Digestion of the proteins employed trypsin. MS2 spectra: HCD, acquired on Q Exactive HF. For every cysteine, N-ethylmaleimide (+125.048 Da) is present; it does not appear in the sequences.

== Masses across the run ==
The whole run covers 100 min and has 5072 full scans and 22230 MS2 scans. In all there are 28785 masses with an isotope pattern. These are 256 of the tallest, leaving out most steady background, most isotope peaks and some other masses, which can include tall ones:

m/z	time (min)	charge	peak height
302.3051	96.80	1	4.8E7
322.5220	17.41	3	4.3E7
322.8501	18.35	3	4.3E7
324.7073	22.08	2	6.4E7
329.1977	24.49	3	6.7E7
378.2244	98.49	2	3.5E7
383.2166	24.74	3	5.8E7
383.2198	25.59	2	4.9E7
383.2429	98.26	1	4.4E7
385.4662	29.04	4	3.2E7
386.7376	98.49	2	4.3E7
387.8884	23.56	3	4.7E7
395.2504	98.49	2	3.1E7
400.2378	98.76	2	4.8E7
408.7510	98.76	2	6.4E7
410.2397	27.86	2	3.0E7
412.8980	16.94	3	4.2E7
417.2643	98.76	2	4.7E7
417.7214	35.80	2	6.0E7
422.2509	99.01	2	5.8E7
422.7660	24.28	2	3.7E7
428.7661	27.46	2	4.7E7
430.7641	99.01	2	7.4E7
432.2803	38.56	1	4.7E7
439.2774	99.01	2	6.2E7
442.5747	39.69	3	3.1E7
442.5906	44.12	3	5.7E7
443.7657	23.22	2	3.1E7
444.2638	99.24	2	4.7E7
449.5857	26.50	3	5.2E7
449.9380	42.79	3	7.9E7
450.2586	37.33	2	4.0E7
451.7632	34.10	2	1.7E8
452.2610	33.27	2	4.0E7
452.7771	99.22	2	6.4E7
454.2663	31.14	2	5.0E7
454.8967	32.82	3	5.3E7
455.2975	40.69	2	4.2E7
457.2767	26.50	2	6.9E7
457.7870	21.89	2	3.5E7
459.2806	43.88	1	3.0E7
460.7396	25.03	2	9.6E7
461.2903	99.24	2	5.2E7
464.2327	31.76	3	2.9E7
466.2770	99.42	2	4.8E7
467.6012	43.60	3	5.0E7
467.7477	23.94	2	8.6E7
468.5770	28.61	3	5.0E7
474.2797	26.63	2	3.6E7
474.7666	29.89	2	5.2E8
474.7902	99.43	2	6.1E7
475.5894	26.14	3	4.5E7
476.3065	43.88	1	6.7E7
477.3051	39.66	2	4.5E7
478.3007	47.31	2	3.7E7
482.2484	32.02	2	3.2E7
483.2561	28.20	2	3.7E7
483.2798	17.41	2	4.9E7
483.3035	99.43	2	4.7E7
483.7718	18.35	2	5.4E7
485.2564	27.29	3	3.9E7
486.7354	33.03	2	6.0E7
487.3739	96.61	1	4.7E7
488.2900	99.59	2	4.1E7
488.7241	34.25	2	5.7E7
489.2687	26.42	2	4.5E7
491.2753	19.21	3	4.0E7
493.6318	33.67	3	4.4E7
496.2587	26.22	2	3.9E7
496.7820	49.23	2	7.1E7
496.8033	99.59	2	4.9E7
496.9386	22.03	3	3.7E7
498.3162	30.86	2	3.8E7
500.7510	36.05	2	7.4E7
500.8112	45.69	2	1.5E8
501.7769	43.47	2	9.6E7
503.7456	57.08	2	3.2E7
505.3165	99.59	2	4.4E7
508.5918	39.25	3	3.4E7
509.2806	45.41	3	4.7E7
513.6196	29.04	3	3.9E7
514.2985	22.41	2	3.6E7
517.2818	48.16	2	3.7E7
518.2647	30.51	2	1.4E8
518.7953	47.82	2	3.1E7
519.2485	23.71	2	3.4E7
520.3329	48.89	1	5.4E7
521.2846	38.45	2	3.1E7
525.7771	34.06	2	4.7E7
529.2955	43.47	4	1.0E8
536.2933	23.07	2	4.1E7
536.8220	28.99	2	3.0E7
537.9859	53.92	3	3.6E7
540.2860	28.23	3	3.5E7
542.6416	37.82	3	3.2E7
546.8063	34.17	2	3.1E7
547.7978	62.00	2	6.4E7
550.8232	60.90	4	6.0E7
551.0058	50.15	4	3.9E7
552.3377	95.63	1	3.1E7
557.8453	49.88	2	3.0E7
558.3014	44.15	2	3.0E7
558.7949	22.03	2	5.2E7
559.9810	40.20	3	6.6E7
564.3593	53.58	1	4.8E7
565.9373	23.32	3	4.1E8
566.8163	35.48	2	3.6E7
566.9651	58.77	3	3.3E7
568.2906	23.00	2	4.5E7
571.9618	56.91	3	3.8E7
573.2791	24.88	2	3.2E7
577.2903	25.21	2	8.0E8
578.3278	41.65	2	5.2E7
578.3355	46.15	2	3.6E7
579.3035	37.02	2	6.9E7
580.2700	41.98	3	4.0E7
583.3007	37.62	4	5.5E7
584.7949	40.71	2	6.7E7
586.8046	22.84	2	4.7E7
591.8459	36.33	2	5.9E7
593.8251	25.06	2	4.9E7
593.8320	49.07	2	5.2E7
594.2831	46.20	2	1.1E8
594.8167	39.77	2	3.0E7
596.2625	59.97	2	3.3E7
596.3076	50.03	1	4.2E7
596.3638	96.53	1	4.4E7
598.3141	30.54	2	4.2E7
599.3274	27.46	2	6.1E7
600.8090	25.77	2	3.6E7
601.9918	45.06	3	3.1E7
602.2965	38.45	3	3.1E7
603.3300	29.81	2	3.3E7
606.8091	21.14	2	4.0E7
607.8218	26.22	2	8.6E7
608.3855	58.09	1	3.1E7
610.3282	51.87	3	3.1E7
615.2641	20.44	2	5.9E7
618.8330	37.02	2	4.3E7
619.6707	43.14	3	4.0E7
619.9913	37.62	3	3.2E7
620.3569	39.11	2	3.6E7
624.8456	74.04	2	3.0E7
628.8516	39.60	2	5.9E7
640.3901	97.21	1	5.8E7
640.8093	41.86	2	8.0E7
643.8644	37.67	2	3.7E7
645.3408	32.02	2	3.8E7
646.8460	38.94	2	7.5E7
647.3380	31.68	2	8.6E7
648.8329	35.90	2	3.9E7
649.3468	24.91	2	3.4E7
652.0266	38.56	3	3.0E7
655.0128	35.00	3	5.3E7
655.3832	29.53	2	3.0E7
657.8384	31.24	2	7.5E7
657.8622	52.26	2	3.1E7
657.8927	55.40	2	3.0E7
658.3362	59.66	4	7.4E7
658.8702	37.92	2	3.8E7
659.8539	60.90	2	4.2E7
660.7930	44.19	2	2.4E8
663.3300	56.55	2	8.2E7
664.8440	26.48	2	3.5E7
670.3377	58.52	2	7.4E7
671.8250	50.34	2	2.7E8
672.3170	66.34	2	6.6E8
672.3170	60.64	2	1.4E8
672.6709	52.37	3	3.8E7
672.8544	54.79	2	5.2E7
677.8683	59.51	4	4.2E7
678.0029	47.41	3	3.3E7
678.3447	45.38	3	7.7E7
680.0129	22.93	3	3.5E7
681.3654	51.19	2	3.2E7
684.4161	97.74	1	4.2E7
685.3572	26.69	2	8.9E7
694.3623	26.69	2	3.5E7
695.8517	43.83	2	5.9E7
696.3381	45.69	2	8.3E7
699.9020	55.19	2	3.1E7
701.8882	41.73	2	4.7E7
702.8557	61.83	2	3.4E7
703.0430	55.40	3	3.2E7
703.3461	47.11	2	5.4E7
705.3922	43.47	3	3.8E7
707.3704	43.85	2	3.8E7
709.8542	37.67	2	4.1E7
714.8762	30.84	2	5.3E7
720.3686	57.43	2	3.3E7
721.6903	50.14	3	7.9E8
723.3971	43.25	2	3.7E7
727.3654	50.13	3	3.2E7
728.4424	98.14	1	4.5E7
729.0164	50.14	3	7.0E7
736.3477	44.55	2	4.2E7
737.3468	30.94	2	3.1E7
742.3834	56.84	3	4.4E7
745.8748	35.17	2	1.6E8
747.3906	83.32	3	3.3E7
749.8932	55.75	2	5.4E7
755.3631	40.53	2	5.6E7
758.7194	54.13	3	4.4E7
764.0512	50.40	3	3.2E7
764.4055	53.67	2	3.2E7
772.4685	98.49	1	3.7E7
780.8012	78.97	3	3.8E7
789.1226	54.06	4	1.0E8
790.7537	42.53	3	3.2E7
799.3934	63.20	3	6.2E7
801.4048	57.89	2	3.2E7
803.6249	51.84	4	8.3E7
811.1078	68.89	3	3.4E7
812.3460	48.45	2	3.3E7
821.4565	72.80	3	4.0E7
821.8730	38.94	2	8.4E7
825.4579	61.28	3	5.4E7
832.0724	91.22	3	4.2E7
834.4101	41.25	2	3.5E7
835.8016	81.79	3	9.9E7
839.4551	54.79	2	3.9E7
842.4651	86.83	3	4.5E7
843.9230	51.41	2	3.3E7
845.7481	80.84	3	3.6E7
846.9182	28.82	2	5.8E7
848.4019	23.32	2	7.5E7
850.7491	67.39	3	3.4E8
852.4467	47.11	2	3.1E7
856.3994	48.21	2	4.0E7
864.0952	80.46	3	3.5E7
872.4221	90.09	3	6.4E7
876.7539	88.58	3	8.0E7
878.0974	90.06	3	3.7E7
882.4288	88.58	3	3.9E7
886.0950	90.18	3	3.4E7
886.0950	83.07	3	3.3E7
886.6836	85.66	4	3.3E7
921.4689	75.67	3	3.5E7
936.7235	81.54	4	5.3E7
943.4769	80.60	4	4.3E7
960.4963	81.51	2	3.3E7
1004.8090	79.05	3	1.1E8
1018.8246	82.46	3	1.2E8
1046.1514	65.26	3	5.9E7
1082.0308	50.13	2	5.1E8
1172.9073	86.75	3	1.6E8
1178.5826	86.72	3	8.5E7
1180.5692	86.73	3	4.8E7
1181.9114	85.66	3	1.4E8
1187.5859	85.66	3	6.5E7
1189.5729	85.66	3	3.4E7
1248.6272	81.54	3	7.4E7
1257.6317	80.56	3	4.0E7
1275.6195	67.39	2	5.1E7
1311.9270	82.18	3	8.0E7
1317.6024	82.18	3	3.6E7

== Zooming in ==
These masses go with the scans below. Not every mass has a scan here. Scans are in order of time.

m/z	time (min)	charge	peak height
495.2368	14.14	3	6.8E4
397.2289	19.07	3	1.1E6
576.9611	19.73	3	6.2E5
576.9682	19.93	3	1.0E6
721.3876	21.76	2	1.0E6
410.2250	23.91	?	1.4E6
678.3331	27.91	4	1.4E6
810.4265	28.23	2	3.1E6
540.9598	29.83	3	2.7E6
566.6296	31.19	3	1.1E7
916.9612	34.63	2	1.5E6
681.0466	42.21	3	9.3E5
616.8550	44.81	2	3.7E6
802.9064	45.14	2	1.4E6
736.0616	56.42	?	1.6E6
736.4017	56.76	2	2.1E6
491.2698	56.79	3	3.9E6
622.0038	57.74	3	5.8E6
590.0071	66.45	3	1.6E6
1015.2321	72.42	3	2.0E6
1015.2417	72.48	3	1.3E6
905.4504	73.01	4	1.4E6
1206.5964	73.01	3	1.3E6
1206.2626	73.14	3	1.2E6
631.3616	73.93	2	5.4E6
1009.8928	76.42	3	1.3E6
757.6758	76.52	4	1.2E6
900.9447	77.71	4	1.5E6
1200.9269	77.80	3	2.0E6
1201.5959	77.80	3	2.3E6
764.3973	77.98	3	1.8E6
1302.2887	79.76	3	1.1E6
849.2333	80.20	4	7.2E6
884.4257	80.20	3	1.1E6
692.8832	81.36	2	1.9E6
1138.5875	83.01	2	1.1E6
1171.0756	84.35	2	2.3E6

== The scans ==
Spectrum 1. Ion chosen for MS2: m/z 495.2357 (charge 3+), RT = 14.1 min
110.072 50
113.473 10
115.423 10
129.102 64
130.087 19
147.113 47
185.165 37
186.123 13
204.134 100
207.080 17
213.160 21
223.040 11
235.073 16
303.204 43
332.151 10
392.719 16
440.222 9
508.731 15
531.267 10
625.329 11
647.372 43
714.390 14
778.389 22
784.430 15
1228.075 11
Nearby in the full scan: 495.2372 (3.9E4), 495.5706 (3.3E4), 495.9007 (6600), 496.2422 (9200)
Matched peaks: y1 +K (147.113) | y2 +G (204.134) | y3 +V (303.204) | y7 (647.372) | y8 +H (784.430) | y8(2+) (392.719) | b2 +M(ox)S (235.073) | y1-H2O (129.102) | y1-NH3 (130.087) | y2-H2O (186.123) | a2 (207.080) | imm H (110.072)
Match: M(ox)SGGDHVHSGTVVGK, probability 0.90

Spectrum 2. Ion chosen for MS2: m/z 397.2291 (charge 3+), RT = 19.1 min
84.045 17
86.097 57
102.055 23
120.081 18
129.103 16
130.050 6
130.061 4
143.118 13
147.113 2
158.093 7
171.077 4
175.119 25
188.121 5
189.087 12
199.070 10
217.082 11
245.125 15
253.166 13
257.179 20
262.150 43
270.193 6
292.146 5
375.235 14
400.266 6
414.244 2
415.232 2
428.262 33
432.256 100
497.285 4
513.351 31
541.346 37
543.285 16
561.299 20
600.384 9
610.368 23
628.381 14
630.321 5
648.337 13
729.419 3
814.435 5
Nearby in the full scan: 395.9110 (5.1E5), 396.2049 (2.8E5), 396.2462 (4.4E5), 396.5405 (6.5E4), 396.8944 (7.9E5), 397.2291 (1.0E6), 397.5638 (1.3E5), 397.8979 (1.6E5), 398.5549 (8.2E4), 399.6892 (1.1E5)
Matched peaks: y1 +R (175.119) | y2 +S (262.150) | y3 +L (375.235) | y3(2+) (188.121) | y4 +G (432.256) | y5 +E (561.299) | y6 +S (648.337) | b2 +IR (270.193) | b4 +TG (428.262) | b5 +L (541.346) | b6 +S (628.381) | b8 +EG (814.435) | y1-NH3 (158.093) | y2-NH3 (245.125) | y4-H2O (414.244) | y4-NH3 (415.232) | y5-H2O (543.285) | y6-H2O (630.321) | b2-NH3 (253.166) | b6-H2O (610.368) | a4 (400.266) | a5 (513.351) | a6 (600.384) | internal SE-CO (189.087) | internal SE-H2O (199.070) | internal SE (217.082) | imm E-H2O (84.045) | imm L/I (86.097) | imm E (102.055)
Match: IRTGLSEGLSR as its M+1 isotope, probability 0.99

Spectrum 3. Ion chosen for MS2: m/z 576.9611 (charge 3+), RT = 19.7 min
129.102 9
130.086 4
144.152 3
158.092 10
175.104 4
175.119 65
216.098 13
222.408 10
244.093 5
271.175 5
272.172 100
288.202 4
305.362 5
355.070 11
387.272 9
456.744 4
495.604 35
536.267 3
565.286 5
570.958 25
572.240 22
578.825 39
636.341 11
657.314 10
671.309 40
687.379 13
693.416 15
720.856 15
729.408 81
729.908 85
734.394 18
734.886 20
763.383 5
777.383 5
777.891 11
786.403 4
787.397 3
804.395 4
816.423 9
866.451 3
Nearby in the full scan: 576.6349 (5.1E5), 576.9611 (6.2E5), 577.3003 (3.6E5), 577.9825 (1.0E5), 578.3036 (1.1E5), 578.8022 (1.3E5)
Matched peaks: y1 +R (175.119) | y2 +I (288.202) | y3 +V (387.272) | y6 +GNE (687.379) | y7 +E (816.423) | y10(2+) +LAR (578.825) | y11(2+) +D (636.341) | y13(3+) +GR (495.604) | b2 +NE (244.093) | b5 +GRD (572.240) | b8(2+) +LAR (456.744) | b12(2+) (671.309) | b13(2+) +V (720.856) | b14(2+) +I (777.383) | y1-NH3 (158.092) | y2-NH3 (271.175) | y13-NH3(2+) (734.394) | a2 (216.098) | precursor-NH3(3+) (570.958) | b14(2+)+i (777.891)
Match: NEGRDLAREGNEVIR as its M+1 isotope, probability 0.99

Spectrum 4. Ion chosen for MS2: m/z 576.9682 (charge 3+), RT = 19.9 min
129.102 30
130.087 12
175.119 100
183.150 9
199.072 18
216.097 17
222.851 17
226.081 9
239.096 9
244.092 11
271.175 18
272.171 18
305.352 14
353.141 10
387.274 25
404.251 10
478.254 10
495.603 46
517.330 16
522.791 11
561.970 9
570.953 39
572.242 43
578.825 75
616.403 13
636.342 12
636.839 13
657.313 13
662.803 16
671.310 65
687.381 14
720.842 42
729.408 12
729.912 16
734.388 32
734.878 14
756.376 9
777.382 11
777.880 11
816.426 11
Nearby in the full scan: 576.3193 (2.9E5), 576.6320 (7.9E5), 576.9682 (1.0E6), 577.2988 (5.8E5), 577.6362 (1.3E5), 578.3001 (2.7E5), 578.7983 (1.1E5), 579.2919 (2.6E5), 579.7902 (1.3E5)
Matched peaks: y1 +R (175.119) | y3 +VI (387.274) | y6 +GNE (687.381) | y7 +E (816.426) | y10(2+) +LAR (578.825) | y11(2+) +D (636.342) | y13(3+) +GR (495.603) | b2 +NE (244.092) | b5 +GRD (572.242) | b7 +LA (756.376) | b12(2+) (671.310) | b13(2+) +V (720.842) | b14(2+) +I (777.382) | y2-NH3 (271.175) | y8-NH3(2+) (478.254) | y13-NH3(2+) (734.388) | b2-H2O (226.081) | b12-NH3(2+) (662.803) | a2 (216.097) | precursor-NH3(3+) (570.953) | y11(2+)+i (636.839) | b14(2+)+i (777.880)
Match: NEGRDLAREGNEVIR as its M+1 isotope, probability 0.99

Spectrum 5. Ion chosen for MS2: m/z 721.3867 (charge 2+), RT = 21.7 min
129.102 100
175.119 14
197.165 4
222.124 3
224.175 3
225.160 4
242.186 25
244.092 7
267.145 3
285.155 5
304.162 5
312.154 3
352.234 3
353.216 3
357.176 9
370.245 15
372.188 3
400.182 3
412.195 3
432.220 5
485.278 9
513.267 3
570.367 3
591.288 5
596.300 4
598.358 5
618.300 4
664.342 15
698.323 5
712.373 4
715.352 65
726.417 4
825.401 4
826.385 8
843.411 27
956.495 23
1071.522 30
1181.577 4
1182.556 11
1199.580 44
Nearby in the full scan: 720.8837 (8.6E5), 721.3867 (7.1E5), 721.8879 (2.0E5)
Matched peaks: y1 +R (175.119) | y2 +E (304.162) | y3 +Q (432.220) | y4 +W (618.300) | y5 +P (715.352) | y6 +Q (843.411) | y7 +I (956.495) | y8 +D (1071.522) | y9 +Q (1199.580) | y10(2+) +K (664.342) | b2 +LK (242.186) | b3 +Q (370.245) | b5 +DI (598.358) | b6 +Q (726.417) | y5-NH3 (698.323) | y6-H2O (825.401) | y6-NH3 (826.385) | y9-H2O (1181.577) | y9-NH3 (1182.556) | y9-H2O(2+) (591.288) | b2-H2O (224.175) | b2-NH3 (225.160) | b3-H2O (352.234) | b3-NH3 (353.216) | precursor-NH3(2+) (712.373) | internal QD (244.092) | internal QDI (357.176) | internal KQD (372.188) | internal QPW (412.195)
Match: LKQDIQPWQER as its M+1 isotope, probability 0.99

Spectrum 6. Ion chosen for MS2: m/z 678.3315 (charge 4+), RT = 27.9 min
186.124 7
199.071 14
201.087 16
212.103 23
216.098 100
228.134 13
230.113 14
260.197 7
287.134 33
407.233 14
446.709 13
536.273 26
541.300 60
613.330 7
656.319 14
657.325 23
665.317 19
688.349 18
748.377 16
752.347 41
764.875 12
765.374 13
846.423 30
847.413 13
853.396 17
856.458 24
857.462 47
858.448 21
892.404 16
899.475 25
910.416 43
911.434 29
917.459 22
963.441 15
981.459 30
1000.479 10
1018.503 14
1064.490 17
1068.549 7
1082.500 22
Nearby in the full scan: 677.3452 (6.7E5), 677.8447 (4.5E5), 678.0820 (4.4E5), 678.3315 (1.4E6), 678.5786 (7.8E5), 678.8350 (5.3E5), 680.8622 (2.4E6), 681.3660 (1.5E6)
Matched peaks: y2 +LK (260.197) | y3 +M(ox) (407.233) | y4 +E (536.273) | y5 +E (665.317) | y6 +S (752.347) | y7 +T (853.396) | y8 +G (910.416) | y9 +A (981.459) | y10 +T (1082.500) | y19(2+) (1068.549) | y21(3+) +TG (765.374) | y24(4+) +QAE (656.319) | b2 +SQ (216.098) | b3 +A (287.134) | b14(2+) (764.875) | y6-CH4SO (688.349) | y8-CH4SO (846.423) | y8-H2O (892.404) | y8-H2O(2+) (446.709) | y9-CH4SO (917.459) | y9-H2O (963.441) | y10-CH4SO (1018.503) | y10-H2O (1064.490) | b2-NH3 (199.071) | internal KG (186.124) | internal AE (201.087) | internal TAG-H2O (212.103) | internal LN (228.134) | internal TAG (230.113)
Match: SQAETGEIKGHYLNVTAGTSEEM(ox)LK as its M+1 isotope, probability 0.95

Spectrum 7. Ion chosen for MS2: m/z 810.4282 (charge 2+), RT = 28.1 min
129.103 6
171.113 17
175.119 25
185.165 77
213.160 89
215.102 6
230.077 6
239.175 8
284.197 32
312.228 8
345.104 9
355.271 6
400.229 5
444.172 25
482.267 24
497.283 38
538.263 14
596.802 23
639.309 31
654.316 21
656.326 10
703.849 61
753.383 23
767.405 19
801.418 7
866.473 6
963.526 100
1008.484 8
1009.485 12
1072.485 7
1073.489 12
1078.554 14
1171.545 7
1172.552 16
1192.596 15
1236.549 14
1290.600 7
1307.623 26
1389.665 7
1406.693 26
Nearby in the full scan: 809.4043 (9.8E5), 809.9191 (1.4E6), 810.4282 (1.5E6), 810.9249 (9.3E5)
Matched peaks: y1 +R (175.119) | y4 +SFE (538.263) | y5 +T (639.309) | y6 +K (767.405) | y7 +V (866.473) | y8 +P (963.526) | y8(2+) (482.267) | y9 +D (1078.554) | y10 +N (1192.596) | y10(2+) (596.802) | y11 +D (1307.623) | y11(2+) (654.316) | y12 +V (1406.693) | y12(2+) (703.849) | b2 +IV (213.160) | b3 +V (312.228) | b6 +DND (656.326) | b7 +P (753.383) | y11-NH3 (1290.600) | y12-NH3 (1389.665) | a2 (185.165) | precursor-NH3(2+) (801.418) | internal VD (215.102) | internal DN (230.077) | internal DND (345.104) | internal VDND (444.172)
Match: IVVDNDPVKTSFER as its M+1 isotope, probability 0.99

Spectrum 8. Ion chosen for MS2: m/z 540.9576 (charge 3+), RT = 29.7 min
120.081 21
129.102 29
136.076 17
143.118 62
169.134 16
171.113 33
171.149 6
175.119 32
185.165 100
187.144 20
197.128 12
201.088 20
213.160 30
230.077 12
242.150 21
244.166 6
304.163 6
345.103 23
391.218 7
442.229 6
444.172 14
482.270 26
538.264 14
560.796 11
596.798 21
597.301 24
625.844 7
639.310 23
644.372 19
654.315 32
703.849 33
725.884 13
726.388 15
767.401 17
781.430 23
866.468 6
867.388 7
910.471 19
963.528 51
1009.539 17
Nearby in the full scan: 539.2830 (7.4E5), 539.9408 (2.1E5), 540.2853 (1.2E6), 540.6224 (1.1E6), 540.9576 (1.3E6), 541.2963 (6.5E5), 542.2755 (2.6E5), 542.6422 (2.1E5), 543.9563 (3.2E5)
Matched peaks: y1 +R (175.119) | y2 +E (304.163) | y4 +SF (538.264) | y5 +T (639.310) | y6 +K (767.401) | y7 +V (866.468) | y8 +P (963.528) | y8(2+) (482.270) | y10(2+) +ND (596.798) | y11(2+) +D (654.315) | y12(2+) +V (703.849) | b2 +IV (213.160) | a2 (185.165) | internal PV-CO (169.134) | internal PV (197.128) | internal DN (230.077) | internal DND (345.103) | internal VDND (444.172) | imm F (120.081) | y10(2+)+i (597.301)
Match: IVVDNDPVKTSFER as its M+2 isotope, probability 0.99

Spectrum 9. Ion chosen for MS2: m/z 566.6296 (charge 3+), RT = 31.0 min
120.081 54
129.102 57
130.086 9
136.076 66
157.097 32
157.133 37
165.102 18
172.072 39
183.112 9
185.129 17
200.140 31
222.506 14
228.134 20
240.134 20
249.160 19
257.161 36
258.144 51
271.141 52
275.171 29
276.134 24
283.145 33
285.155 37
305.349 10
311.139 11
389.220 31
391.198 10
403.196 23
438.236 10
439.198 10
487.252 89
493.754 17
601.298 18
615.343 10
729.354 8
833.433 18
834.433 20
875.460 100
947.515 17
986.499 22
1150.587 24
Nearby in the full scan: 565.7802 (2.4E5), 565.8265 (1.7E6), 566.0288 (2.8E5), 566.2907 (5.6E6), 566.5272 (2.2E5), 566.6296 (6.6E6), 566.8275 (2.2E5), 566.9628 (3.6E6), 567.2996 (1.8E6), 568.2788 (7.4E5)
Matched peaks: y2 +QK (275.171) | y4 +PD (487.252) | y5 +K (615.343) | y7 +PY (875.460) | y7(2+) (438.236) | y9 +FQ (1150.587) | b2 +VG (157.097) | b3 +N (271.141) | y1-NH3 (130.086) | y2-H2O (257.161) | y2-NH3 (258.144) | y8-NH3 (986.499) | y8-NH3(2+) (493.754) | a2 (129.102) | internal GN (172.072) | internal NL-CO (200.140) | internal NL (228.134) | internal FQ (276.134) | internal YF-CO (283.145) | internal GNL (285.155) | internal YF (311.139) | internal PYK (389.220) | internal NLY (391.198) | internal YFQ (439.198) | internal PYKPD (601.298) | internal PYKPDQ (729.354) | imm F (120.081) | imm Y (136.076)
Match: VGNLYFQPYKPDQK as its M+1 isotope, probability 0.99

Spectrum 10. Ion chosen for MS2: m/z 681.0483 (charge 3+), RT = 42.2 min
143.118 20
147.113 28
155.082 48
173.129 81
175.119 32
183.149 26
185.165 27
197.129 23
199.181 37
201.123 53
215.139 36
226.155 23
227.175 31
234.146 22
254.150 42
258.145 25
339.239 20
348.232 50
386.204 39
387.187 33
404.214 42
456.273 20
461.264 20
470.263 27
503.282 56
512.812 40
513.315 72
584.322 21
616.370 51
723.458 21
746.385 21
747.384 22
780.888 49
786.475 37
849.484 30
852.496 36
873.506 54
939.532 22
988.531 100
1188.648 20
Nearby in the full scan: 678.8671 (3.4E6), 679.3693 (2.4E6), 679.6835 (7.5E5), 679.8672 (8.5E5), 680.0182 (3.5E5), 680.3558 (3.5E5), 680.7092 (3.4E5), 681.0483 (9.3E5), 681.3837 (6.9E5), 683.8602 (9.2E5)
Matched peaks: y1 +K (147.113) | y3 +QE (404.214) | y4 +V (503.282) | y5 +L (616.370) | y7 +GL (786.475) | y8 +S (873.506) | y9 +D (988.531) | y11 +SI (1188.648) | b4 (513.315) | b6 +PL (723.458) | b7 +E (852.496) | b8 +S (939.532) | b8(2+) (470.263) | b10(2+) +ID (584.322) | y2-H2O (258.145) | y3-H2O (386.204) | y3-NH3 (387.187) | b8-H2O(2+) (461.264) | internal SI-CO (173.129) | internal LL-CO (199.181) | internal SI (201.123) | internal LL (227.175)
Match: LRKDPLESIDSGLLVQEK as its M+1 isotope, probability 0.99

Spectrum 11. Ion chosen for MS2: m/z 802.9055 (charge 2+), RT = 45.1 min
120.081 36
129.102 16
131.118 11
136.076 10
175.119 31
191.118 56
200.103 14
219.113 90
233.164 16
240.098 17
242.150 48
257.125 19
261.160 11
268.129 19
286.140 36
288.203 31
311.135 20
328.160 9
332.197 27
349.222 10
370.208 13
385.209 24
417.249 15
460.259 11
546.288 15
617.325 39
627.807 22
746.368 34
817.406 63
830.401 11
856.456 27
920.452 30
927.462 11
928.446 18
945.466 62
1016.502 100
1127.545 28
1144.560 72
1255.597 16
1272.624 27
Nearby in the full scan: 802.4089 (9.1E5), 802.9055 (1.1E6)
Matched peaks: y1 +R (175.119) | y2 +I (288.203) | y3 +E (417.249) | y4 +E (546.288) | y5 +A (617.325) | y6 +E (746.368) | y7 +A (817.406) | y8 +Q (945.466) | y9 +A (1016.502) | y10 +Q (1144.560) | y11 +Q (1272.624) | b2 +AF (219.113) | b3 +L (332.197) | b4 +Q (460.259) | y8-H2O (927.462) | y8-NH3 (928.446) | y11-NH3 (1255.597) | y11-H2O(2+) (627.807) | a2 (191.118) | internal QA (200.103) | internal FL-CO (233.164) | internal LQ (242.150) | internal QQ (257.125) | internal FL (261.160) | internal QQA (328.160) | internal LQQ (370.208) | imm F (120.081)
Match: AFLQQAQAEAEEIR as its M+1 isotope, probability 0.99

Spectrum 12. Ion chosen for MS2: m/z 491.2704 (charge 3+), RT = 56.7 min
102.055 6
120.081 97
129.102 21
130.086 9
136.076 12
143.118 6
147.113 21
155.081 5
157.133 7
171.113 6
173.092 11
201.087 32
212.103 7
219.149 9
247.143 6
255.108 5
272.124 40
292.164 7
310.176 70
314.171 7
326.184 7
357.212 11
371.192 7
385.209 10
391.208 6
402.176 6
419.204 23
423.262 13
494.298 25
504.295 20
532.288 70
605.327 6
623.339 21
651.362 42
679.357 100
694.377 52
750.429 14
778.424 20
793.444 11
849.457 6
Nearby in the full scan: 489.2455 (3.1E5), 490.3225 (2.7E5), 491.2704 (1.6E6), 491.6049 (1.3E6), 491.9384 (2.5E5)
Matched peaks: y1 +K (147.113) | y2 +Y (310.176) | y3 +I (423.262) | y4 +A (494.298) | y5 +E (623.339) | y6 +A (694.377) | y7 +V (793.444) | b3 +DRF (419.204) | b4 +L (532.288) | b5 +F (679.357) | b6 +V (778.424) | b7 +A (849.457) | y1-H2O (129.102) | y1-NH3 (130.086) | y2-H2O (292.164) | y5-H2O (605.327) | b2-NH3 (255.108) | b3-NH3 (402.176) | a3 (391.208) | a4 (504.295) | a5 (651.362) | a6 (750.429) | internal VA-CO (143.118) | internal VA (171.113) | internal AE-CO (173.092) | internal AE (201.087) | internal FV-CO (219.149) | internal FV (247.143) | internal AEA (272.124) | internal EAI (314.171) | internal VAEA (371.192) | internal AEAI (385.209) | imm E (102.055) | imm F (120.081) | imm Y (136.076)
Match: DRFLFVAEAIYK, probability 0.99

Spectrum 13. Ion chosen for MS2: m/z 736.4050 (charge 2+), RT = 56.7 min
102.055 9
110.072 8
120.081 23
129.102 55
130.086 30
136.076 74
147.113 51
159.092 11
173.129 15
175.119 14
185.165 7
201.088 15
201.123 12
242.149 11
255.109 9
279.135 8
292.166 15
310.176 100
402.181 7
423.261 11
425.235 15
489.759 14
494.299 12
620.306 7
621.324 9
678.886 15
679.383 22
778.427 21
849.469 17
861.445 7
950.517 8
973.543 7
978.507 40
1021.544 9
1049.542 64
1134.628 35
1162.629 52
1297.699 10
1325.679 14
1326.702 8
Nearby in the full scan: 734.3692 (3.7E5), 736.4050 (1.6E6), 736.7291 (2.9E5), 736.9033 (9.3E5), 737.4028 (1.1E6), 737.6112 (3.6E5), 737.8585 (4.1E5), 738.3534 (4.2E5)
Same neutral mass as scan 12, at another charge and at about the same time. Recurring here: that scan's b6, b7, y1, y2, y3 and y4.
Matched peaks: y1 +K (147.113) | y2 +Y (310.176) | y3 +I (423.261) | y4 +A (494.299) | y11(2+) (678.886) | b6 (778.427) | b7 +A (849.469) | b7(2+) (425.235) | b8 +E (978.507) | b8(2+) (489.759) | b9 +A (1049.542) | b10 +I (1162.629) | b11 +Y (1325.679) | y1-H2O (129.102) | y1-NH3 (130.086) | y2-H2O (292.166) | b2-NH3 (255.109) | b3-NH3 (402.181) | a9 (1021.544) | a10 (1134.628) | a11 (1297.699) | internal AE (201.088) | imm E (102.055) | imm F (120.081) | imm Y (136.076) | y11(2+)+i (679.383)
Match: DRFLFVAEAIYK, probability 0.99

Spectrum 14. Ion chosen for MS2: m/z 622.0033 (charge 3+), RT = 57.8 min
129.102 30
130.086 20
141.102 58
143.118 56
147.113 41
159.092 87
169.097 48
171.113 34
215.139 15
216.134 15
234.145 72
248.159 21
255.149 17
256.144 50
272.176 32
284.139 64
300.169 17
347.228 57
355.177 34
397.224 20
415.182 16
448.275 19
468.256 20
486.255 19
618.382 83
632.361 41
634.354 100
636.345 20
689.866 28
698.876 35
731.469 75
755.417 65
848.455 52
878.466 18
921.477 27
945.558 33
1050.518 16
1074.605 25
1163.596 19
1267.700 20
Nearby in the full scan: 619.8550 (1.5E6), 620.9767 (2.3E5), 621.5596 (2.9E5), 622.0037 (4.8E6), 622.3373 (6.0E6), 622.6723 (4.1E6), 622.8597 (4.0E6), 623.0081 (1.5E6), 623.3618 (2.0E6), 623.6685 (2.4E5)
Matched peaks: y1 +K (147.113) | y2 +S (234.145) | y3 +L (347.228) | y6 +GLD (632.361) | y12 (1267.700) | y12(2+) (634.354) | y13(2+) +E (698.876) | y14(2+) +L (755.417) | y15(2+) +W (848.455) | b2 +AP (169.097) | b3 +W (355.177) | b4 +L (468.256) | y1-H2O (129.102) | y1-NH3 (130.086) | y2-H2O (216.134) | y13-H2O(2+) (689.866) | a2 (141.102) | internal GL-CO (143.118) | internal GL (171.113) | internal PW-CO (256.144) | internal WL-CO (272.176) | internal PW (284.139) | internal WL (300.169) | internal PWL (397.224) | internal PLRGPN(deam) (636.345) | imm W (159.092)
Match: APWLEPLRGPN(deam)GLDLSK, probability 0.95

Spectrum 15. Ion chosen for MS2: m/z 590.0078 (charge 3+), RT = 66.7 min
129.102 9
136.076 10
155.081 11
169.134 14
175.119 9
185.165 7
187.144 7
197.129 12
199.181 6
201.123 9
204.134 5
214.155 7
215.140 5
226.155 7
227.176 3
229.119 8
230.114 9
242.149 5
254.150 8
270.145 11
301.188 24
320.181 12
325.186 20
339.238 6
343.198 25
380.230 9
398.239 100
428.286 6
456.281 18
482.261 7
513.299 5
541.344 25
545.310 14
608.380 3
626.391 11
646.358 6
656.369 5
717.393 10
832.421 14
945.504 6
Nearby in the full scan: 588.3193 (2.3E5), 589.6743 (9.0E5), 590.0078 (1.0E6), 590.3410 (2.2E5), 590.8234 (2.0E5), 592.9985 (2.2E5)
Matched peaks: y2 +GK (204.134) | y3 +P (301.188) | y4 +P (398.239) | y5 +F (545.310) | y6 +T (646.358) | y7 +A (717.393) | y8 +D (832.421) | y9 +L (945.504) | y13(2+) (656.369) | b2 +IT (215.140) | b3 +Q (343.198) | b4 +I (456.281) | b6 +IG (626.391) | y1-H2O (129.102) | y4-H2O (380.230) | b2-H2O (197.129) | b3-H2O (325.186) | b6-H2O (608.380) | a2 (187.144) | a4 (428.286) | internal GP (155.081) | internal II-CO (199.181) | internal LD-CO (201.123) | internal QI-CO (214.155) | internal II (227.176) | internal LD (229.119) | internal TQ (230.114) | internal QI (242.149) | internal GPV (254.150)
Match: ITQIIGPVLDATFPPGK as its M+1 isotope, probability 0.99

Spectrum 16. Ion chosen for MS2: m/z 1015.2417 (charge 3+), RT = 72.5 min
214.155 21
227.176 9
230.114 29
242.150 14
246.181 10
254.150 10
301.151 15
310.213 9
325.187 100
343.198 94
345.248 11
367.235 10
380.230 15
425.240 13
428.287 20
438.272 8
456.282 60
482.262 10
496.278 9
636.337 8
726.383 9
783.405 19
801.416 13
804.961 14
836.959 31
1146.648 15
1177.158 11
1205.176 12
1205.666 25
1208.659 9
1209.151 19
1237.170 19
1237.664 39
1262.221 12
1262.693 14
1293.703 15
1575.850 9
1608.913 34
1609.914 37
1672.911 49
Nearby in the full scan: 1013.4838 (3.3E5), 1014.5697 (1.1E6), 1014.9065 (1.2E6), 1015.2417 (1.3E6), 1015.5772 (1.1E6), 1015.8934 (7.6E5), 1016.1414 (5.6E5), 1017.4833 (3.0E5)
Matched peaks: y2 +VK (246.181) | y3 +V (345.248) | y10 (1146.648) | y11 +M(ox) (1293.703) | y14 +PGK (1575.850) | y15 +P (1672.911) | y15(2+) (836.959) | y22(2+) (1208.659) | y23(2+) +G (1237.170) | b3 +ITQ (343.198) | b4 +I (456.282) | y15-CH4SO (1608.913) | y15-CH4SO(2+) (804.961) | b3-H2O (325.187) | b4-H2O (438.272) | b12-NH3 (1205.666) | a4 (428.287) | internal QI-CO (214.155) | internal II (227.176) | internal TQ (230.114) | internal QI (242.150) | internal GPV (254.150) | internal PVL (310.213) | internal IGPV (367.235) | internal PPGK (380.230) | internal PVLD (425.240) | internal PVLDA (496.278) | y22(2+)+i (1209.151) | y23(2+)+i (1237.664) | y15-CH4SO+i (1609.914)
Match: ITQIIGPVLDATFPPGKM(ox)PNIYNSLVVK as its M+2 isotope, probability 0.80; alternatively ITQIIGPVLDATFPP(ox)GKMPNIYNSLVVK as its M+2 isotope, probability 0.05

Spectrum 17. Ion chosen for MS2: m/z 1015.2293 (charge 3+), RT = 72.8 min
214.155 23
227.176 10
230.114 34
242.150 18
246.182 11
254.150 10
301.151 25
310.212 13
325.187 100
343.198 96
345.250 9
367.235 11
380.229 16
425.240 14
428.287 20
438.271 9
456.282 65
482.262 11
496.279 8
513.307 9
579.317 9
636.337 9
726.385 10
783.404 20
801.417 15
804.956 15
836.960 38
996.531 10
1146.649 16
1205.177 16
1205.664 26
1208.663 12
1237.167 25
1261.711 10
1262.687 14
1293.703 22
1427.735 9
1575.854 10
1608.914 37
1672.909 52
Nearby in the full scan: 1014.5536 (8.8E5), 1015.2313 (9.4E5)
Matched peaks: y2 +VK (246.182) | y3 +V (345.250) | y10 (1146.649) | y11 +M(ox) (1293.703) | y14 +PGK (1575.854) | y15 +P (1672.909) | y15(2+) (836.960) | y18(2+) +ATF (996.531) | y22(2+) (1208.663) | y23(2+) +G (1237.167) | b3 +ITQ (343.198) | b4 +I (456.282) | y15-CH4SO (1608.914) | y15-CH4SO(2+) (804.956) | b3-H2O (325.187) | b4-H2O (438.271) | b12-NH3 (1205.664) | a4 (428.287) | internal QI-CO (214.155) | internal II (227.176) | internal TQ (230.114) | internal QI (242.150) | internal GPV (254.150) | internal PVL (310.212) | internal IGPV (367.235) | internal PPGK (380.229) | internal PVLD (425.240) | internal PVLDA (496.279)
Match: ITQIIGPVLDATFPPGKM(ox)PNIYNSLVVK as its M+2 isotope, probability 0.80; alternatively ITQIIGPVLDATFPP(ox)GKMPNIYNSLVVK as its M+2 isotope, probability 0.05

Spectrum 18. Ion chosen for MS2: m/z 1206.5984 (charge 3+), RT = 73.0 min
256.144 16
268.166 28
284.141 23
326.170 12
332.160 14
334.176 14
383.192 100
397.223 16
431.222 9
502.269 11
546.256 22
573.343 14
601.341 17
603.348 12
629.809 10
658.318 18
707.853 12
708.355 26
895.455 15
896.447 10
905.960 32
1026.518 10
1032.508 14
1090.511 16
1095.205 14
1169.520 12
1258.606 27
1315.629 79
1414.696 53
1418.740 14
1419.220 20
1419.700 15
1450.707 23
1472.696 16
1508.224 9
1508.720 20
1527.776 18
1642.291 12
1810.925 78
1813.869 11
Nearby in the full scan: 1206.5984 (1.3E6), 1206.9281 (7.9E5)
Matched peaks: y6 (603.348) | y8 +YE (895.455) | y9 +H (1032.508) | y11 +PE (1258.606) | y11(2+) (629.809) | y12 +G (1315.629) | y12(2+) (658.318) | y13 +V (1414.696) | y13(2+) (707.853) | y14 +I (1527.776) | y16 +PW (1810.925) | y16(2+) (905.960) | y18(2+) +LQ (1026.518) | y26(2+) (1450.707) | y27(2+) +D (1508.224) | b3 +GIY (334.176) | b4 +P (431.222) | b5 +A (502.269) | b6 +V (601.341) | a6 (573.343) | internal PW-CO (256.144) | internal PAV (268.166) | internal PW (284.141) | internal DPL (326.170) | internal YPA (332.160) | internal PAVD (383.192) | internal PWI (397.223) | y13(2+)+i (708.355) | y27(2+)+i (1508.720)
Match: GIYPAVDPLDSTSTM(ox)LQPWIVGPEHYETAQGVK as its M+2 isotope, probability 0.90

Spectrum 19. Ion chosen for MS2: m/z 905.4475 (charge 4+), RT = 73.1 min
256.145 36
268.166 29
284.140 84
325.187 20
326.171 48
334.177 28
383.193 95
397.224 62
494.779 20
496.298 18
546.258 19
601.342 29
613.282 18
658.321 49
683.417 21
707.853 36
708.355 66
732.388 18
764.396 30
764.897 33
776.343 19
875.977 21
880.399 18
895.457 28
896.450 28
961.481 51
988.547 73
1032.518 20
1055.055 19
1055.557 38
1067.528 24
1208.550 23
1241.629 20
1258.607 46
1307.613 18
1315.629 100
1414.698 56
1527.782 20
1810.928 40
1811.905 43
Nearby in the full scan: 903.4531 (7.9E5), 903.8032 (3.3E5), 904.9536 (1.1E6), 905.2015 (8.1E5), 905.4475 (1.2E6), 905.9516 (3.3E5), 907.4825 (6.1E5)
Matched peaks: y7 (732.388) | y8 +Y (895.457) | y9 +H (1032.518) | y11 +PE (1258.607) | y12 +G (1315.629) | y12(2+) (658.321) | y13 +V (1414.698) | y13(2+) (707.853) | y14 +I (1527.782) | y14(2+) (764.396) | y16 +PW (1810.928) | b3 +GIY (334.177) | y17-NH3(2+) (961.481) | internal PAV (268.166) | internal DPL (326.171) | internal PAVD (383.193) | internal PWI (397.224) | y13(2+)+i (708.355) | y14(2+)+i (764.897)
Match: GIYPAVDPLDSTSTM(ox)LQPWIVGPEHYETAQGVK as its M+3 isotope, probability 0.80; alternatively GIYPAVDPLDSTSTM(ox)LQ(deam)PWIVGPEHYETAQGVK as its M+2 isotope, probability 0.05

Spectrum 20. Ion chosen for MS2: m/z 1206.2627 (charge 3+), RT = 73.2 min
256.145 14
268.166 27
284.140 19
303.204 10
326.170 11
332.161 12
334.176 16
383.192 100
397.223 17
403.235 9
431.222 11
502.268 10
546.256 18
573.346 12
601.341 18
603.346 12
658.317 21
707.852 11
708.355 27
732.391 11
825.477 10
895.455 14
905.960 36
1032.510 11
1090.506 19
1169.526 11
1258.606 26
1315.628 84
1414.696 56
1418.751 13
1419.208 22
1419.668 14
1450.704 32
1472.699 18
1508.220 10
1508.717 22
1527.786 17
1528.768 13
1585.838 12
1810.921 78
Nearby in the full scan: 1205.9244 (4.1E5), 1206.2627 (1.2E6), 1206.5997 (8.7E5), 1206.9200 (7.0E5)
Matched peaks: y3 +GVK (303.204) | y6 +TAQ (603.346) | y7 +E (732.391) | y8 +Y (895.455) | y9 +H (1032.510) | y11 +PE (1258.606) | y12 +G (1315.628) | y12(2+) (658.317) | y13 +V (1414.696) | y13(2+) (707.852) | y14 +I (1527.786) | y16 +PW (1810.921) | y16(2+) (905.960) | y26(2+) (1450.704) | y27(2+) +D (1508.220) | b3 +GIY (334.176) | b4 +P (431.222) | b5 +A (502.268) | b6 +V (601.341) | a4 (403.235) | internal PW-CO (256.145) | internal PAV (268.166) | internal PW (284.140) | internal DPL (326.170) | internal YPA (332.161) | internal PAVD (383.192) | internal PWI (397.223) | y13(2+)+i (708.355) | y27(2+)+i (1508.717)
Match: GIYPAVDPLDSTSTM(ox)LQPWIVGPEHYETAQGVK as its M+1 isotope, probability 0.90

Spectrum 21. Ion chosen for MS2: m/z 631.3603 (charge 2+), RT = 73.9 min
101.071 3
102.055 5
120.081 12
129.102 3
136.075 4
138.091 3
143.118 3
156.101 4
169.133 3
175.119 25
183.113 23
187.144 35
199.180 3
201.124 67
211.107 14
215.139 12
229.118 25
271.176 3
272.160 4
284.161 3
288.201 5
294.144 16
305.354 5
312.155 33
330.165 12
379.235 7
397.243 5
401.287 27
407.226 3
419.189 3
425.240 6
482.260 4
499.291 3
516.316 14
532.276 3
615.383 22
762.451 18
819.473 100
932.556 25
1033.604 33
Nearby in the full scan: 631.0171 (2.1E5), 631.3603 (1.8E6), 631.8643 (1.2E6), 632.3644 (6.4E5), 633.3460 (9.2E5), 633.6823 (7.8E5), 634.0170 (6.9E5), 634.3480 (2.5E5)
Matched peaks: y1 +R (175.119) | y2 +L (288.201) | y3 +L (401.287) | y4 +D (516.316) | y5 +V (615.383) | y6 +F (762.451) | y7 +G (819.473) | y8 +L (932.556) | y9 +T (1033.604) | b2 +EV (229.118) | b3 +T (330.165) | y2-NH3 (271.176) | y4-NH3 (499.291) | b2-H2O (211.107) | b3-H2O (312.155) | b4-H2O (425.240) | b5-H2O (482.260) | a1 (102.055) | a2 (201.124) | internal TL-CO (187.144) | internal TL (215.139) | internal TLG (272.160) | imm F (120.081)
Match: EVTLGFVDLLR, probability 0.99

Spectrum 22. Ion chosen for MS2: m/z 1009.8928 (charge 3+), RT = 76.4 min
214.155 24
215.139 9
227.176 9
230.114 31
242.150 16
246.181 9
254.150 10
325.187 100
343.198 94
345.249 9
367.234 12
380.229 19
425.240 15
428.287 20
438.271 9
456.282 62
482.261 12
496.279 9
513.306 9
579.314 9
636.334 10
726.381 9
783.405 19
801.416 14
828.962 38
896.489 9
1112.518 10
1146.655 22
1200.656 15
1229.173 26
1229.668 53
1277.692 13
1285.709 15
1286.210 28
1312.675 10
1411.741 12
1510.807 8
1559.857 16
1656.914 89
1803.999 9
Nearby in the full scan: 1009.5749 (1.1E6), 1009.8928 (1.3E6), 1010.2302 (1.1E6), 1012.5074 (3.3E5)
Matched peaks: y2 +VK (246.181) | y3 +V (345.249) | y10 (1146.655) | y11 +M (1277.692) | y14 +PGK (1559.857) | y15 +P (1656.914) | y15(2+) (828.962) | y16 +F (1803.999) | y22(2+) (1200.656) | y23(2+) +G (1229.173) | y24(2+) +I (1285.709) | b2 +IT (215.139) | b3 +Q (343.198) | b4 +I (456.282) | b3-H2O (325.187) | b4-H2O (438.271) | a4 (428.287) | internal QI-CO (214.155) | internal II (227.176) | internal TQ (230.114) | internal QI (242.150) | internal GPV (254.150) | internal IGPV (367.234) | internal PPGK (380.229) | internal PVLD (425.240) | internal PVLDA (496.279) | y23(2+)+i (1229.668) | y24(2+)+i (1286.210)
Match: ITQIIGPVLDATFPPGKMPNIYNSLVVK as its M+2 isotope, probability 0.90

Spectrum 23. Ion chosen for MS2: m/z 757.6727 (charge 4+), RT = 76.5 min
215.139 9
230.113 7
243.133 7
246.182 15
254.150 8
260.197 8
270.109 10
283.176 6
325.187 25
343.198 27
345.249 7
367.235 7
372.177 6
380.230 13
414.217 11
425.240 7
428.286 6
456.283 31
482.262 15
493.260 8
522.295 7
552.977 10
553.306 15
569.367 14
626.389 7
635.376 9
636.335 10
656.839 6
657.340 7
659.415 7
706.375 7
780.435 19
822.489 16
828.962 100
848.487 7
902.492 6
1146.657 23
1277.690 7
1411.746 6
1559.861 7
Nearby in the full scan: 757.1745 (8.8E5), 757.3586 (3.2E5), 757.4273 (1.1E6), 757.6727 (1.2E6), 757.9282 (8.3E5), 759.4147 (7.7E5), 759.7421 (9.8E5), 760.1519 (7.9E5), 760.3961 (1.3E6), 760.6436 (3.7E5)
Matched peaks: y2 +VK (246.182) | y3 +V (345.249) | y6 +NSL (659.415) | y10 (1146.657) | y11 +M (1277.690) | y14 +PGK (1559.861) | y14(2+) (780.435) | y15(2+) +P (828.962) | y15(3+) (552.977) | y16(2+) +F (902.492) | b2 +IT (215.139) | b3 +Q (343.198) | b4 +I (456.283) | b5 +I (569.367) | b6 +G (626.389) | b3-H2O (325.187) | a4 (428.286) | internal TQ (230.113) | internal GPV (254.150) | internal PGK (283.176) | internal IGPV (367.235) | internal PPGK (380.230) | internal PGKM (414.217) | internal PVLD (425.240) | y15(3+)+i (553.306)
Match: ITQIIGPVLDATFPPGKMPNIYNSLVVK as its M+2 isotope, probability 0.90

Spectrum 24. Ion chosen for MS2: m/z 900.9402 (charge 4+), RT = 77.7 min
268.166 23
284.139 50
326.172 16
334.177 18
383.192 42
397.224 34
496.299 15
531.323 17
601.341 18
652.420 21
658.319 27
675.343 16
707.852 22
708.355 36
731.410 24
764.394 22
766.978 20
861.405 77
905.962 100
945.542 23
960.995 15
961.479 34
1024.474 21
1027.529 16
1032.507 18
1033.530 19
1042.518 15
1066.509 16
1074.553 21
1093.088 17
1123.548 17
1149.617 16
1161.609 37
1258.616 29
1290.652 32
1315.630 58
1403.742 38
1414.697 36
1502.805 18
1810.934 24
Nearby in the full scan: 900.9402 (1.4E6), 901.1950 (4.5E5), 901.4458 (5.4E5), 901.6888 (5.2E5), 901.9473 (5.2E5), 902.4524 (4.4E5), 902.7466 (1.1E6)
Matched peaks: y9 (1032.507) | y11 +PE (1258.616) | y12 +G (1315.630) | y12(2+) (658.319) | y13 +V (1414.697) | y13(2+) (707.852) | y14(2+) +I (764.394) | y16 +PW (1810.934) | y16(2+) (905.962) | b3 +GIY (334.177) | b6 +PAV (601.341) | y17-H2O(2+) (960.995) | y17-NH3(2+) (961.479) | internal PAV (268.166) | internal DPL (326.172) | internal PAVD (383.192) | internal PWI (397.224) | y13(2+)+i (708.355)
Match: GIYPAVDPLDSTSTMLQPWIVGPEHYETAQGVK as its M+1 isotope, probability 0.65; alternatively GIYPAVDPLDSTSTMLQ(deam)PWIVGPEHYETAQGVK, probability 0.25

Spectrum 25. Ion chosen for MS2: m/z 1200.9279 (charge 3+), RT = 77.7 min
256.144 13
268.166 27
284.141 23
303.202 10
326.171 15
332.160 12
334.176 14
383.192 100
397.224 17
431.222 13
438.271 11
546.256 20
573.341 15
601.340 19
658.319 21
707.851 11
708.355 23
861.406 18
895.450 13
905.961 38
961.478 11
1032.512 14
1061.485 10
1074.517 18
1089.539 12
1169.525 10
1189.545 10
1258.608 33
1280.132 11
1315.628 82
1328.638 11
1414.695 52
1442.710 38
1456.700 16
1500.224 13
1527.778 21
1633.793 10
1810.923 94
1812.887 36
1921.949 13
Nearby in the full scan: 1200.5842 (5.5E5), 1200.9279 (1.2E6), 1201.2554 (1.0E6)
Matched peaks: y3 +GVK (303.202) | y8 (895.450) | y9 +H (1032.512) | y11 +PE (1258.608) | y12 +G (1315.628) | y12(2+) (658.319) | y13 +V (1414.695) | y13(2+) (707.851) | y14 +I (1527.778) | y16 +PW (1810.923) | y16(2+) (905.961) | y23(2+) (1280.132) | y26(2+) +PLD (1442.710) | y27(2+) +D (1500.224) | y30(2+) +PAV (1633.793) | y30(3+) (1089.539) | b3 +GIY (334.176) | b6 +PAV (601.340) | y17-NH3 (1921.949) | y17-NH3(2+) (961.478) | y24-H2O(2+) (1328.638) | a6 (573.341) | internal PW-CO (256.144) | internal PAV (268.166) | internal PW (284.141) | internal DPL (326.171) | internal YPA (332.160) | internal PAVD (383.192) | internal PWI (397.224) | y13(2+)+i (708.355)
Match: GIYPAVDPLDSTSTMLQPWIVGPEHYETAQGVK as its M+1 isotope, probability 0.90

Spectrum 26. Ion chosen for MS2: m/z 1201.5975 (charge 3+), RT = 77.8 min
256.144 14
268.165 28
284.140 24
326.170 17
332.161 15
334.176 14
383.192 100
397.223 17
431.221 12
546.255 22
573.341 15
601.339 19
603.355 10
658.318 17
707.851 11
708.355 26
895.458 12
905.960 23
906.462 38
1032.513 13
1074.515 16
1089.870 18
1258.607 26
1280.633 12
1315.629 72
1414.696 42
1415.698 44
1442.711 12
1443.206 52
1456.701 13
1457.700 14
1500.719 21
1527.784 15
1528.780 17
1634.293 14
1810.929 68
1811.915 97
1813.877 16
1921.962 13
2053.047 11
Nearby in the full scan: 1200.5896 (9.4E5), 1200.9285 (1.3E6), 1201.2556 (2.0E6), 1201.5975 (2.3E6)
Matched peaks: y8 (895.458) | y9 +H (1032.513) | y11 +PE (1258.607) | y12 +G (1315.629) | y12(2+) (658.318) | y13 +V (1414.696) | y13(2+) (707.851) | y14 +I (1527.784) | y16 +PW (1810.929) | y16(2+) (905.960) | y18 +LQ(deam) (2053.047) | y23(2+) (1280.633) | y26(2+) +PLD (1443.206) | y27(2+) +D (1500.719) | y30(2+) +PAV (1634.293) | y30(3+) (1089.870) | b3 +GIY (334.176) | b6 +PAV (601.339) | y17-H2O (1921.962) | a6 (573.341) | internal PW-CO (256.144) | internal PAV (268.165) | internal PW (284.140) | internal DPL (326.170) | internal YPA (332.161) | internal PAVD (383.192) | internal PWI (397.223) | y13(2+)+i (708.355) | y16(2+)+i (906.462) | y13+i (1415.698) | y14+i (1528.780)
Match: GIYPAVDPLDSTSTMLQ(deam)PWIVGPEHYETAQGVK as its M+2 isotope, probability 0.90

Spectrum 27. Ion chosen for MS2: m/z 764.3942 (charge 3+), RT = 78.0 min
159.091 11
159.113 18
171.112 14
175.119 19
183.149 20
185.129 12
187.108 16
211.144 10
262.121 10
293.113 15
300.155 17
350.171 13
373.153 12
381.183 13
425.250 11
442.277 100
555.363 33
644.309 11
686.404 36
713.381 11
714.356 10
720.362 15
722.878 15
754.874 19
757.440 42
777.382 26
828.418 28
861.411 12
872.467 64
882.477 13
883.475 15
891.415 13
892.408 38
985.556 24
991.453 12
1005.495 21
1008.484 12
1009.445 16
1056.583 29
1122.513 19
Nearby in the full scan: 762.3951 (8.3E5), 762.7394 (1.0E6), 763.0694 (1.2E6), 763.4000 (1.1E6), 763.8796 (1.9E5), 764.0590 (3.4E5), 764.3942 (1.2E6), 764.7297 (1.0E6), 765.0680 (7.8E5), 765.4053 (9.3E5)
Matched peaks: y1 +R (175.119) | y4 +PIG (442.277) | y5 +I (555.363) | y6 +M (686.404) | y7 +A (757.440) | y8 +D (872.467) | y9 +I (985.556) | y10 +A (1056.583) | b2 +SV (187.108) | b3 +Y (350.171) | b10 (1122.513) | y4-NH3 (425.250) | a2 (159.113) | internal GL (171.112) | internal IP-CO (183.149) | internal IA (185.129) | internal IP (211.144) | internal YE (293.113) | internal AID (300.155) | internal PM(ox)Q (373.153) | internal PM(ox)QTGL (644.309)
Match: SVYEPM(ox)QTGLIAIDAMIPIGR, probability 0.99

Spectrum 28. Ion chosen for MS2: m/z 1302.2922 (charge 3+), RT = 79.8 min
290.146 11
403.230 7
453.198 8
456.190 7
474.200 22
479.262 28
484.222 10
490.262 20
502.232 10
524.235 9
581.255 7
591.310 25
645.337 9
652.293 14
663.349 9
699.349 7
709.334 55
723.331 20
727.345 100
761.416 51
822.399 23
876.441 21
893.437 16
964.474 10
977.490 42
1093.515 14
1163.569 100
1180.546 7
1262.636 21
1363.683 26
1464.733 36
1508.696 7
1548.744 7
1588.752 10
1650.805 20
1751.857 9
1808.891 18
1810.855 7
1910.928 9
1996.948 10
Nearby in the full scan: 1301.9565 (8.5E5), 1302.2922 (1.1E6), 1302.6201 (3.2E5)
Matched peaks: y2 +DR (290.146) | y3 +L (403.230) | y4 +S (490.262) | y5 +T (591.310) | y7 +GL (761.416) | y8 +D (876.441) | y9 +T (977.490) | y10 +W (1163.569) | y11 +V (1262.636) | y12 +T (1363.683) | y13 +T (1464.733) | y14 +W (1650.805) | y15 +T (1751.857) | y16 +G (1808.891) | y18 +ST (1996.948) | y31(2+) (1588.752) | b4 (474.200) | b7 +PGV (727.345) | b16 (1548.744) | b4-H2O (456.190) | b7-CH4SO (663.349) | b7-H2O (709.334) | a7 (699.349) | internal PPEE (453.198) | internal PQPGV (479.262) | internal VWTD (502.232) | internal PPEEA (524.235) | internal PPEEAG (581.255)
Match: M(ox)TPQPGVPPEEAGAAVAAESSTGTWTTVWTDGLTSLDR as its M+2 isotope, probability 0.90

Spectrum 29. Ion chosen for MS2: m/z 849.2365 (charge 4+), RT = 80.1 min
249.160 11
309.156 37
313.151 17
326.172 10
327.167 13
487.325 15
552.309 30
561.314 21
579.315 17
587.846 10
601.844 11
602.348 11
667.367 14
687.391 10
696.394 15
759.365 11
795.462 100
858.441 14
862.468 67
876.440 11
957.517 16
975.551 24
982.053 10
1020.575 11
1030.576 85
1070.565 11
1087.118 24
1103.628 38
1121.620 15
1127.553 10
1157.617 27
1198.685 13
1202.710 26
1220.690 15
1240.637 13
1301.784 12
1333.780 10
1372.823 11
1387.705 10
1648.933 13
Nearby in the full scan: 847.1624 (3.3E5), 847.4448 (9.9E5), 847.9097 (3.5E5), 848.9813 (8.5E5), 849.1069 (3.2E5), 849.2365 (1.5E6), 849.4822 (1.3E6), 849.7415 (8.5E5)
Matched peaks: y4 (487.325) | y5 +D (602.348) | y7 +PY (862.468) | y8 +I (975.551) | y10 +VK (1202.710) | y11 +V (1301.784) | y12 +A (1372.823) | y14 +FE (1648.933) | y17(2+) +NTV (982.053) | y18(2+) +P (1030.576) | y18(3+) (687.391) | y19(2+) +L (1087.118) | b6 (696.394) | b7 +V (795.462) | b9 +PQ (1020.575) | b10 +T (1121.620) | b10(2+) (561.314) | b11 +V (1220.690) | b12 +L (1333.780) | b10-H2O(2+) (552.309) | b11-H2O(2+) (601.844) | internal PQT-H2O (309.156) | internal PNT (313.151) | internal PLD (326.172) | internal PQT (327.167) | internal PLDIEV (667.367)
Match: KPLDIEVPQTVLPNTVFEAVVKIPYDLQVK as its M+1 isotope, probability 0.99

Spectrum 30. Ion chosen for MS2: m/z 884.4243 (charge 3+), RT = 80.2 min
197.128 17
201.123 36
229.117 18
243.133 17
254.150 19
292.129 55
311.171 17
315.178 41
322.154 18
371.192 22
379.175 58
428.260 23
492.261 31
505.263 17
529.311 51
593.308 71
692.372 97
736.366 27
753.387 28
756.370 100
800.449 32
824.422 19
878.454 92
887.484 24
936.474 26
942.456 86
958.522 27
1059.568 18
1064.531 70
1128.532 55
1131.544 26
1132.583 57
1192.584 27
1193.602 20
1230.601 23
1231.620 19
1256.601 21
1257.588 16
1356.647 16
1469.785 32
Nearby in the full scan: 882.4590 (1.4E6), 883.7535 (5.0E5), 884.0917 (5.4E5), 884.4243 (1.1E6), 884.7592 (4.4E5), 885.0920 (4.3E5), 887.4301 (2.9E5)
Matched peaks: y2 +M(ox)R (322.154) | y3 +G (379.175) | y4 +I (492.261) | y5 +T (593.308) | y6 +Y (756.370) | y7 +W (942.456) | y8 +W (1128.532) | y9 +Q (1256.601) | b9 (753.387) | b10 +A (824.422) | b13 +YSG (1131.544) | b14 +V (1230.601) | y3-CH4SO (315.178) | y4-CH4SO (428.260) | y5-CH4SO (529.311) | y6-CH4SO (692.372) | y7-CH4SO (878.454) | y8-CH4SO (1064.531) | y9-CH4SO (1192.584) | b9-NH3 (736.366) | internal GPV (254.150) | internal PVN (311.171)
Match: GGASGPVNIAYSGVYQWWYTIGM(ox)R as its M+2 isotope, probability 0.95

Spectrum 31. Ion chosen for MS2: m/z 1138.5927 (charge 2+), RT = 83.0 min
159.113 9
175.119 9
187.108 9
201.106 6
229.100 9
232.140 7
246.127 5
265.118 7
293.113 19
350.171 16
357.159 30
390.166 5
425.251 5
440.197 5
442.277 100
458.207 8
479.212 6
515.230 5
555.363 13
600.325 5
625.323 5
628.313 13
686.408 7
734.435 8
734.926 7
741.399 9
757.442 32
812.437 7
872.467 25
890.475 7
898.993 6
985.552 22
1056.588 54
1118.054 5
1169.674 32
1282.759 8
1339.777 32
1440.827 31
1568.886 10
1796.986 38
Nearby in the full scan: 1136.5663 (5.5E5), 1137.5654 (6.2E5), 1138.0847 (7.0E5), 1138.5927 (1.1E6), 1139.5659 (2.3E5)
Matched peaks: y1 +R (175.119) | y2 +G (232.140) | y4 +PI (442.277) | y5 +I (555.363) | y6 +M (686.408) | y7 +A (757.442) | y8 +D (872.467) | y9 +I (985.552) | y10 +A (1056.588) | y11 +I (1169.674) | y12 +L (1282.759) | y13 +G (1339.777) | y14 +T (1440.827) | y15 +Q (1568.886) | y17 +PM (1796.986) | y17(2+) (898.993) | b2 +SV (187.108) | b3 +Y (350.171) | b4 +E (479.212) | y4-NH3 (425.251) | y17-NH3(2+) (890.475) | a2 (159.113) | internal PM-CO (201.106) | internal PM (229.100) | internal YE-CO (265.118) | internal YE (293.113) | internal PMQ (357.159) | internal YEP (390.166) | internal PMQT (458.207) | internal PMQTG (515.230) | internal PMQTGL (628.313)
Match: SVYEPMQTGLIAIDAMIPIGR as its M+1 isotope, probability 0.99

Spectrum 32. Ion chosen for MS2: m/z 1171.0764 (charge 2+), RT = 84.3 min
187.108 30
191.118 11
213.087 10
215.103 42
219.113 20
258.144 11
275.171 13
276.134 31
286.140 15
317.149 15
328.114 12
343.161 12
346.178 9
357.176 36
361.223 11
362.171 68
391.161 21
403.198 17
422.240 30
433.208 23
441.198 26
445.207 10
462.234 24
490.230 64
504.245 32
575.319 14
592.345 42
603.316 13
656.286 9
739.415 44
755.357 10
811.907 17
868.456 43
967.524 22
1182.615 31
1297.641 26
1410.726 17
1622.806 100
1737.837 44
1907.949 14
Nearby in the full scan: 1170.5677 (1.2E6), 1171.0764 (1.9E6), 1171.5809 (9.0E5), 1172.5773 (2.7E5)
Matched peaks: y2 +QK (275.171) | y3 +F (422.240) | y5 +GL (592.345) | y6 +F (739.415) | y7 +E (868.456) | y8 +V (967.524) | y10 +SQ (1182.615) | y11 +D (1297.641) | y12 +L (1410.726) | y14 +PD (1622.806) | y14(2+) (811.907) | y15 +D (1737.837) | y17 +GI (1907.949) | b2 +DV (215.103) | b3 +F (362.171) | b4 +A (433.208) | b5 +G (490.230) | b6 +I (603.316) | y2-NH3 (258.144) | y5-NH3 (575.319) | a2 (187.108) | a5 (462.234) | internal FA-CO (191.118) | internal DP (213.087) | internal FA (219.113) | internal FQ (276.134) | internal GID (286.140) | internal DPD (328.114) | internal QVE (357.176) | internal IDPD (441.198) | internal QVEF (504.245) | internal PDLDSQ (656.286)
Match: DVFAGIDPDLDSQVEFGLFQK as its M+1 isotope, probability 0.99

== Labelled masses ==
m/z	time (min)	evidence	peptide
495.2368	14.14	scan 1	M(ox)SGGDHVHSGTVVGK
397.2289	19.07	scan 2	IRTGLSEGLSR as its M+1 isotope
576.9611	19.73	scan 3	NEGRDLAREGNEVIR as its M+1 isotope
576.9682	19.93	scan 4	NEGRDLAREGNEVIR as its M+1 isotope
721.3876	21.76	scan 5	LKQDIQPWQER as its M+1 isotope
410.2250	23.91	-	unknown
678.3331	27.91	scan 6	SQAETGEIKGHYLNVTAGTSEEM(ox)LK as its M+1 isotope
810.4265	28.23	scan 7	IVVDNDPVKTSFER as its M+1 isotope
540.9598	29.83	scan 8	IVVDNDPVKTSFER as its M+2 isotope
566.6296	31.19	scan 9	VGNLYFQPYKPDQK as its M+1 isotope
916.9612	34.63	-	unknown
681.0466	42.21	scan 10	LRKDPLESIDSGLLVQEK as its M+1 isotope
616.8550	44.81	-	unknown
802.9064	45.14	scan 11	AFLQQAQAEAEEIR as its M+1 isotope
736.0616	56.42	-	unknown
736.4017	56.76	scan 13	DRFLFVAEAIYK
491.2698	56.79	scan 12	DRFLFVAEAIYK
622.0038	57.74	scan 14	APWLEPLRGPN(deam)GLDLSK
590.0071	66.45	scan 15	ITQIIGPVLDATFPPGK as its M+1 isotope
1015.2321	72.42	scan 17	ITQIIGPVLDATFPPGKM(ox)PNIYNSLVVK as its M+2 isotope (site uncertain)
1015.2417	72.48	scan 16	ITQIIGPVLDATFPPGKM(ox)PNIYNSLVVK as its M+2 isotope (site uncertain)
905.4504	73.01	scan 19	GIYPAVDPLDSTSTM(ox)LQPWIVGPEHYETAQGVK as its M+3 isotope (uncertain)
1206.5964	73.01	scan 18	GIYPAVDPLDSTSTM(ox)LQPWIVGPEHYETAQGVK as its M+2 isotope
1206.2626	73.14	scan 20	GIYPAVDPLDSTSTM(ox)LQPWIVGPEHYETAQGVK as its M+1 isotope
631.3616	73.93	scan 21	EVTLGFVDLLR
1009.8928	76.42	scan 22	ITQIIGPVLDATFPPGKMPNIYNSLVVK as its M+2 isotope
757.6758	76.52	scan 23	ITQIIGPVLDATFPPGKMPNIYNSLVVK as its M+2 isotope
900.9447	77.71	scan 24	GIYPAVDPLDSTSTMLQPWIVGPEHYETAQGVK as its M+1 isotope (uncertain)
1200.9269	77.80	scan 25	GIYPAVDPLDSTSTMLQPWIVGPEHYETAQGVK as its M+1 isotope
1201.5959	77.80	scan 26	GIYPAVDPLDSTSTMLQ(deam)PWIVGPEHYETAQGVK as its M+2 isotope
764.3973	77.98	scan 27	SVYEPM(ox)QTGLIAIDAMIPIGR
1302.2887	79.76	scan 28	M(ox)TPQPGVPPEEAGAAVAAESSTGTWTTVWTDGLTSLDR as its M+2 isotope
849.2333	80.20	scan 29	KPLDIEVPQTVLPNTVFEAVVKIPYDLQVK as its M+1 isotope
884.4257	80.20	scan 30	GGASGPVNIAYSGVYQWWYTIGM(ox)R as its M+2 isotope
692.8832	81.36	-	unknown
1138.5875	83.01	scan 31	SVYEPMQTGLIAIDAMIPIGR as its M+1 isotope
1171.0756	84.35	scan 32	DVFAGIDPDLDSQVEFGLFQK as its M+1 isotope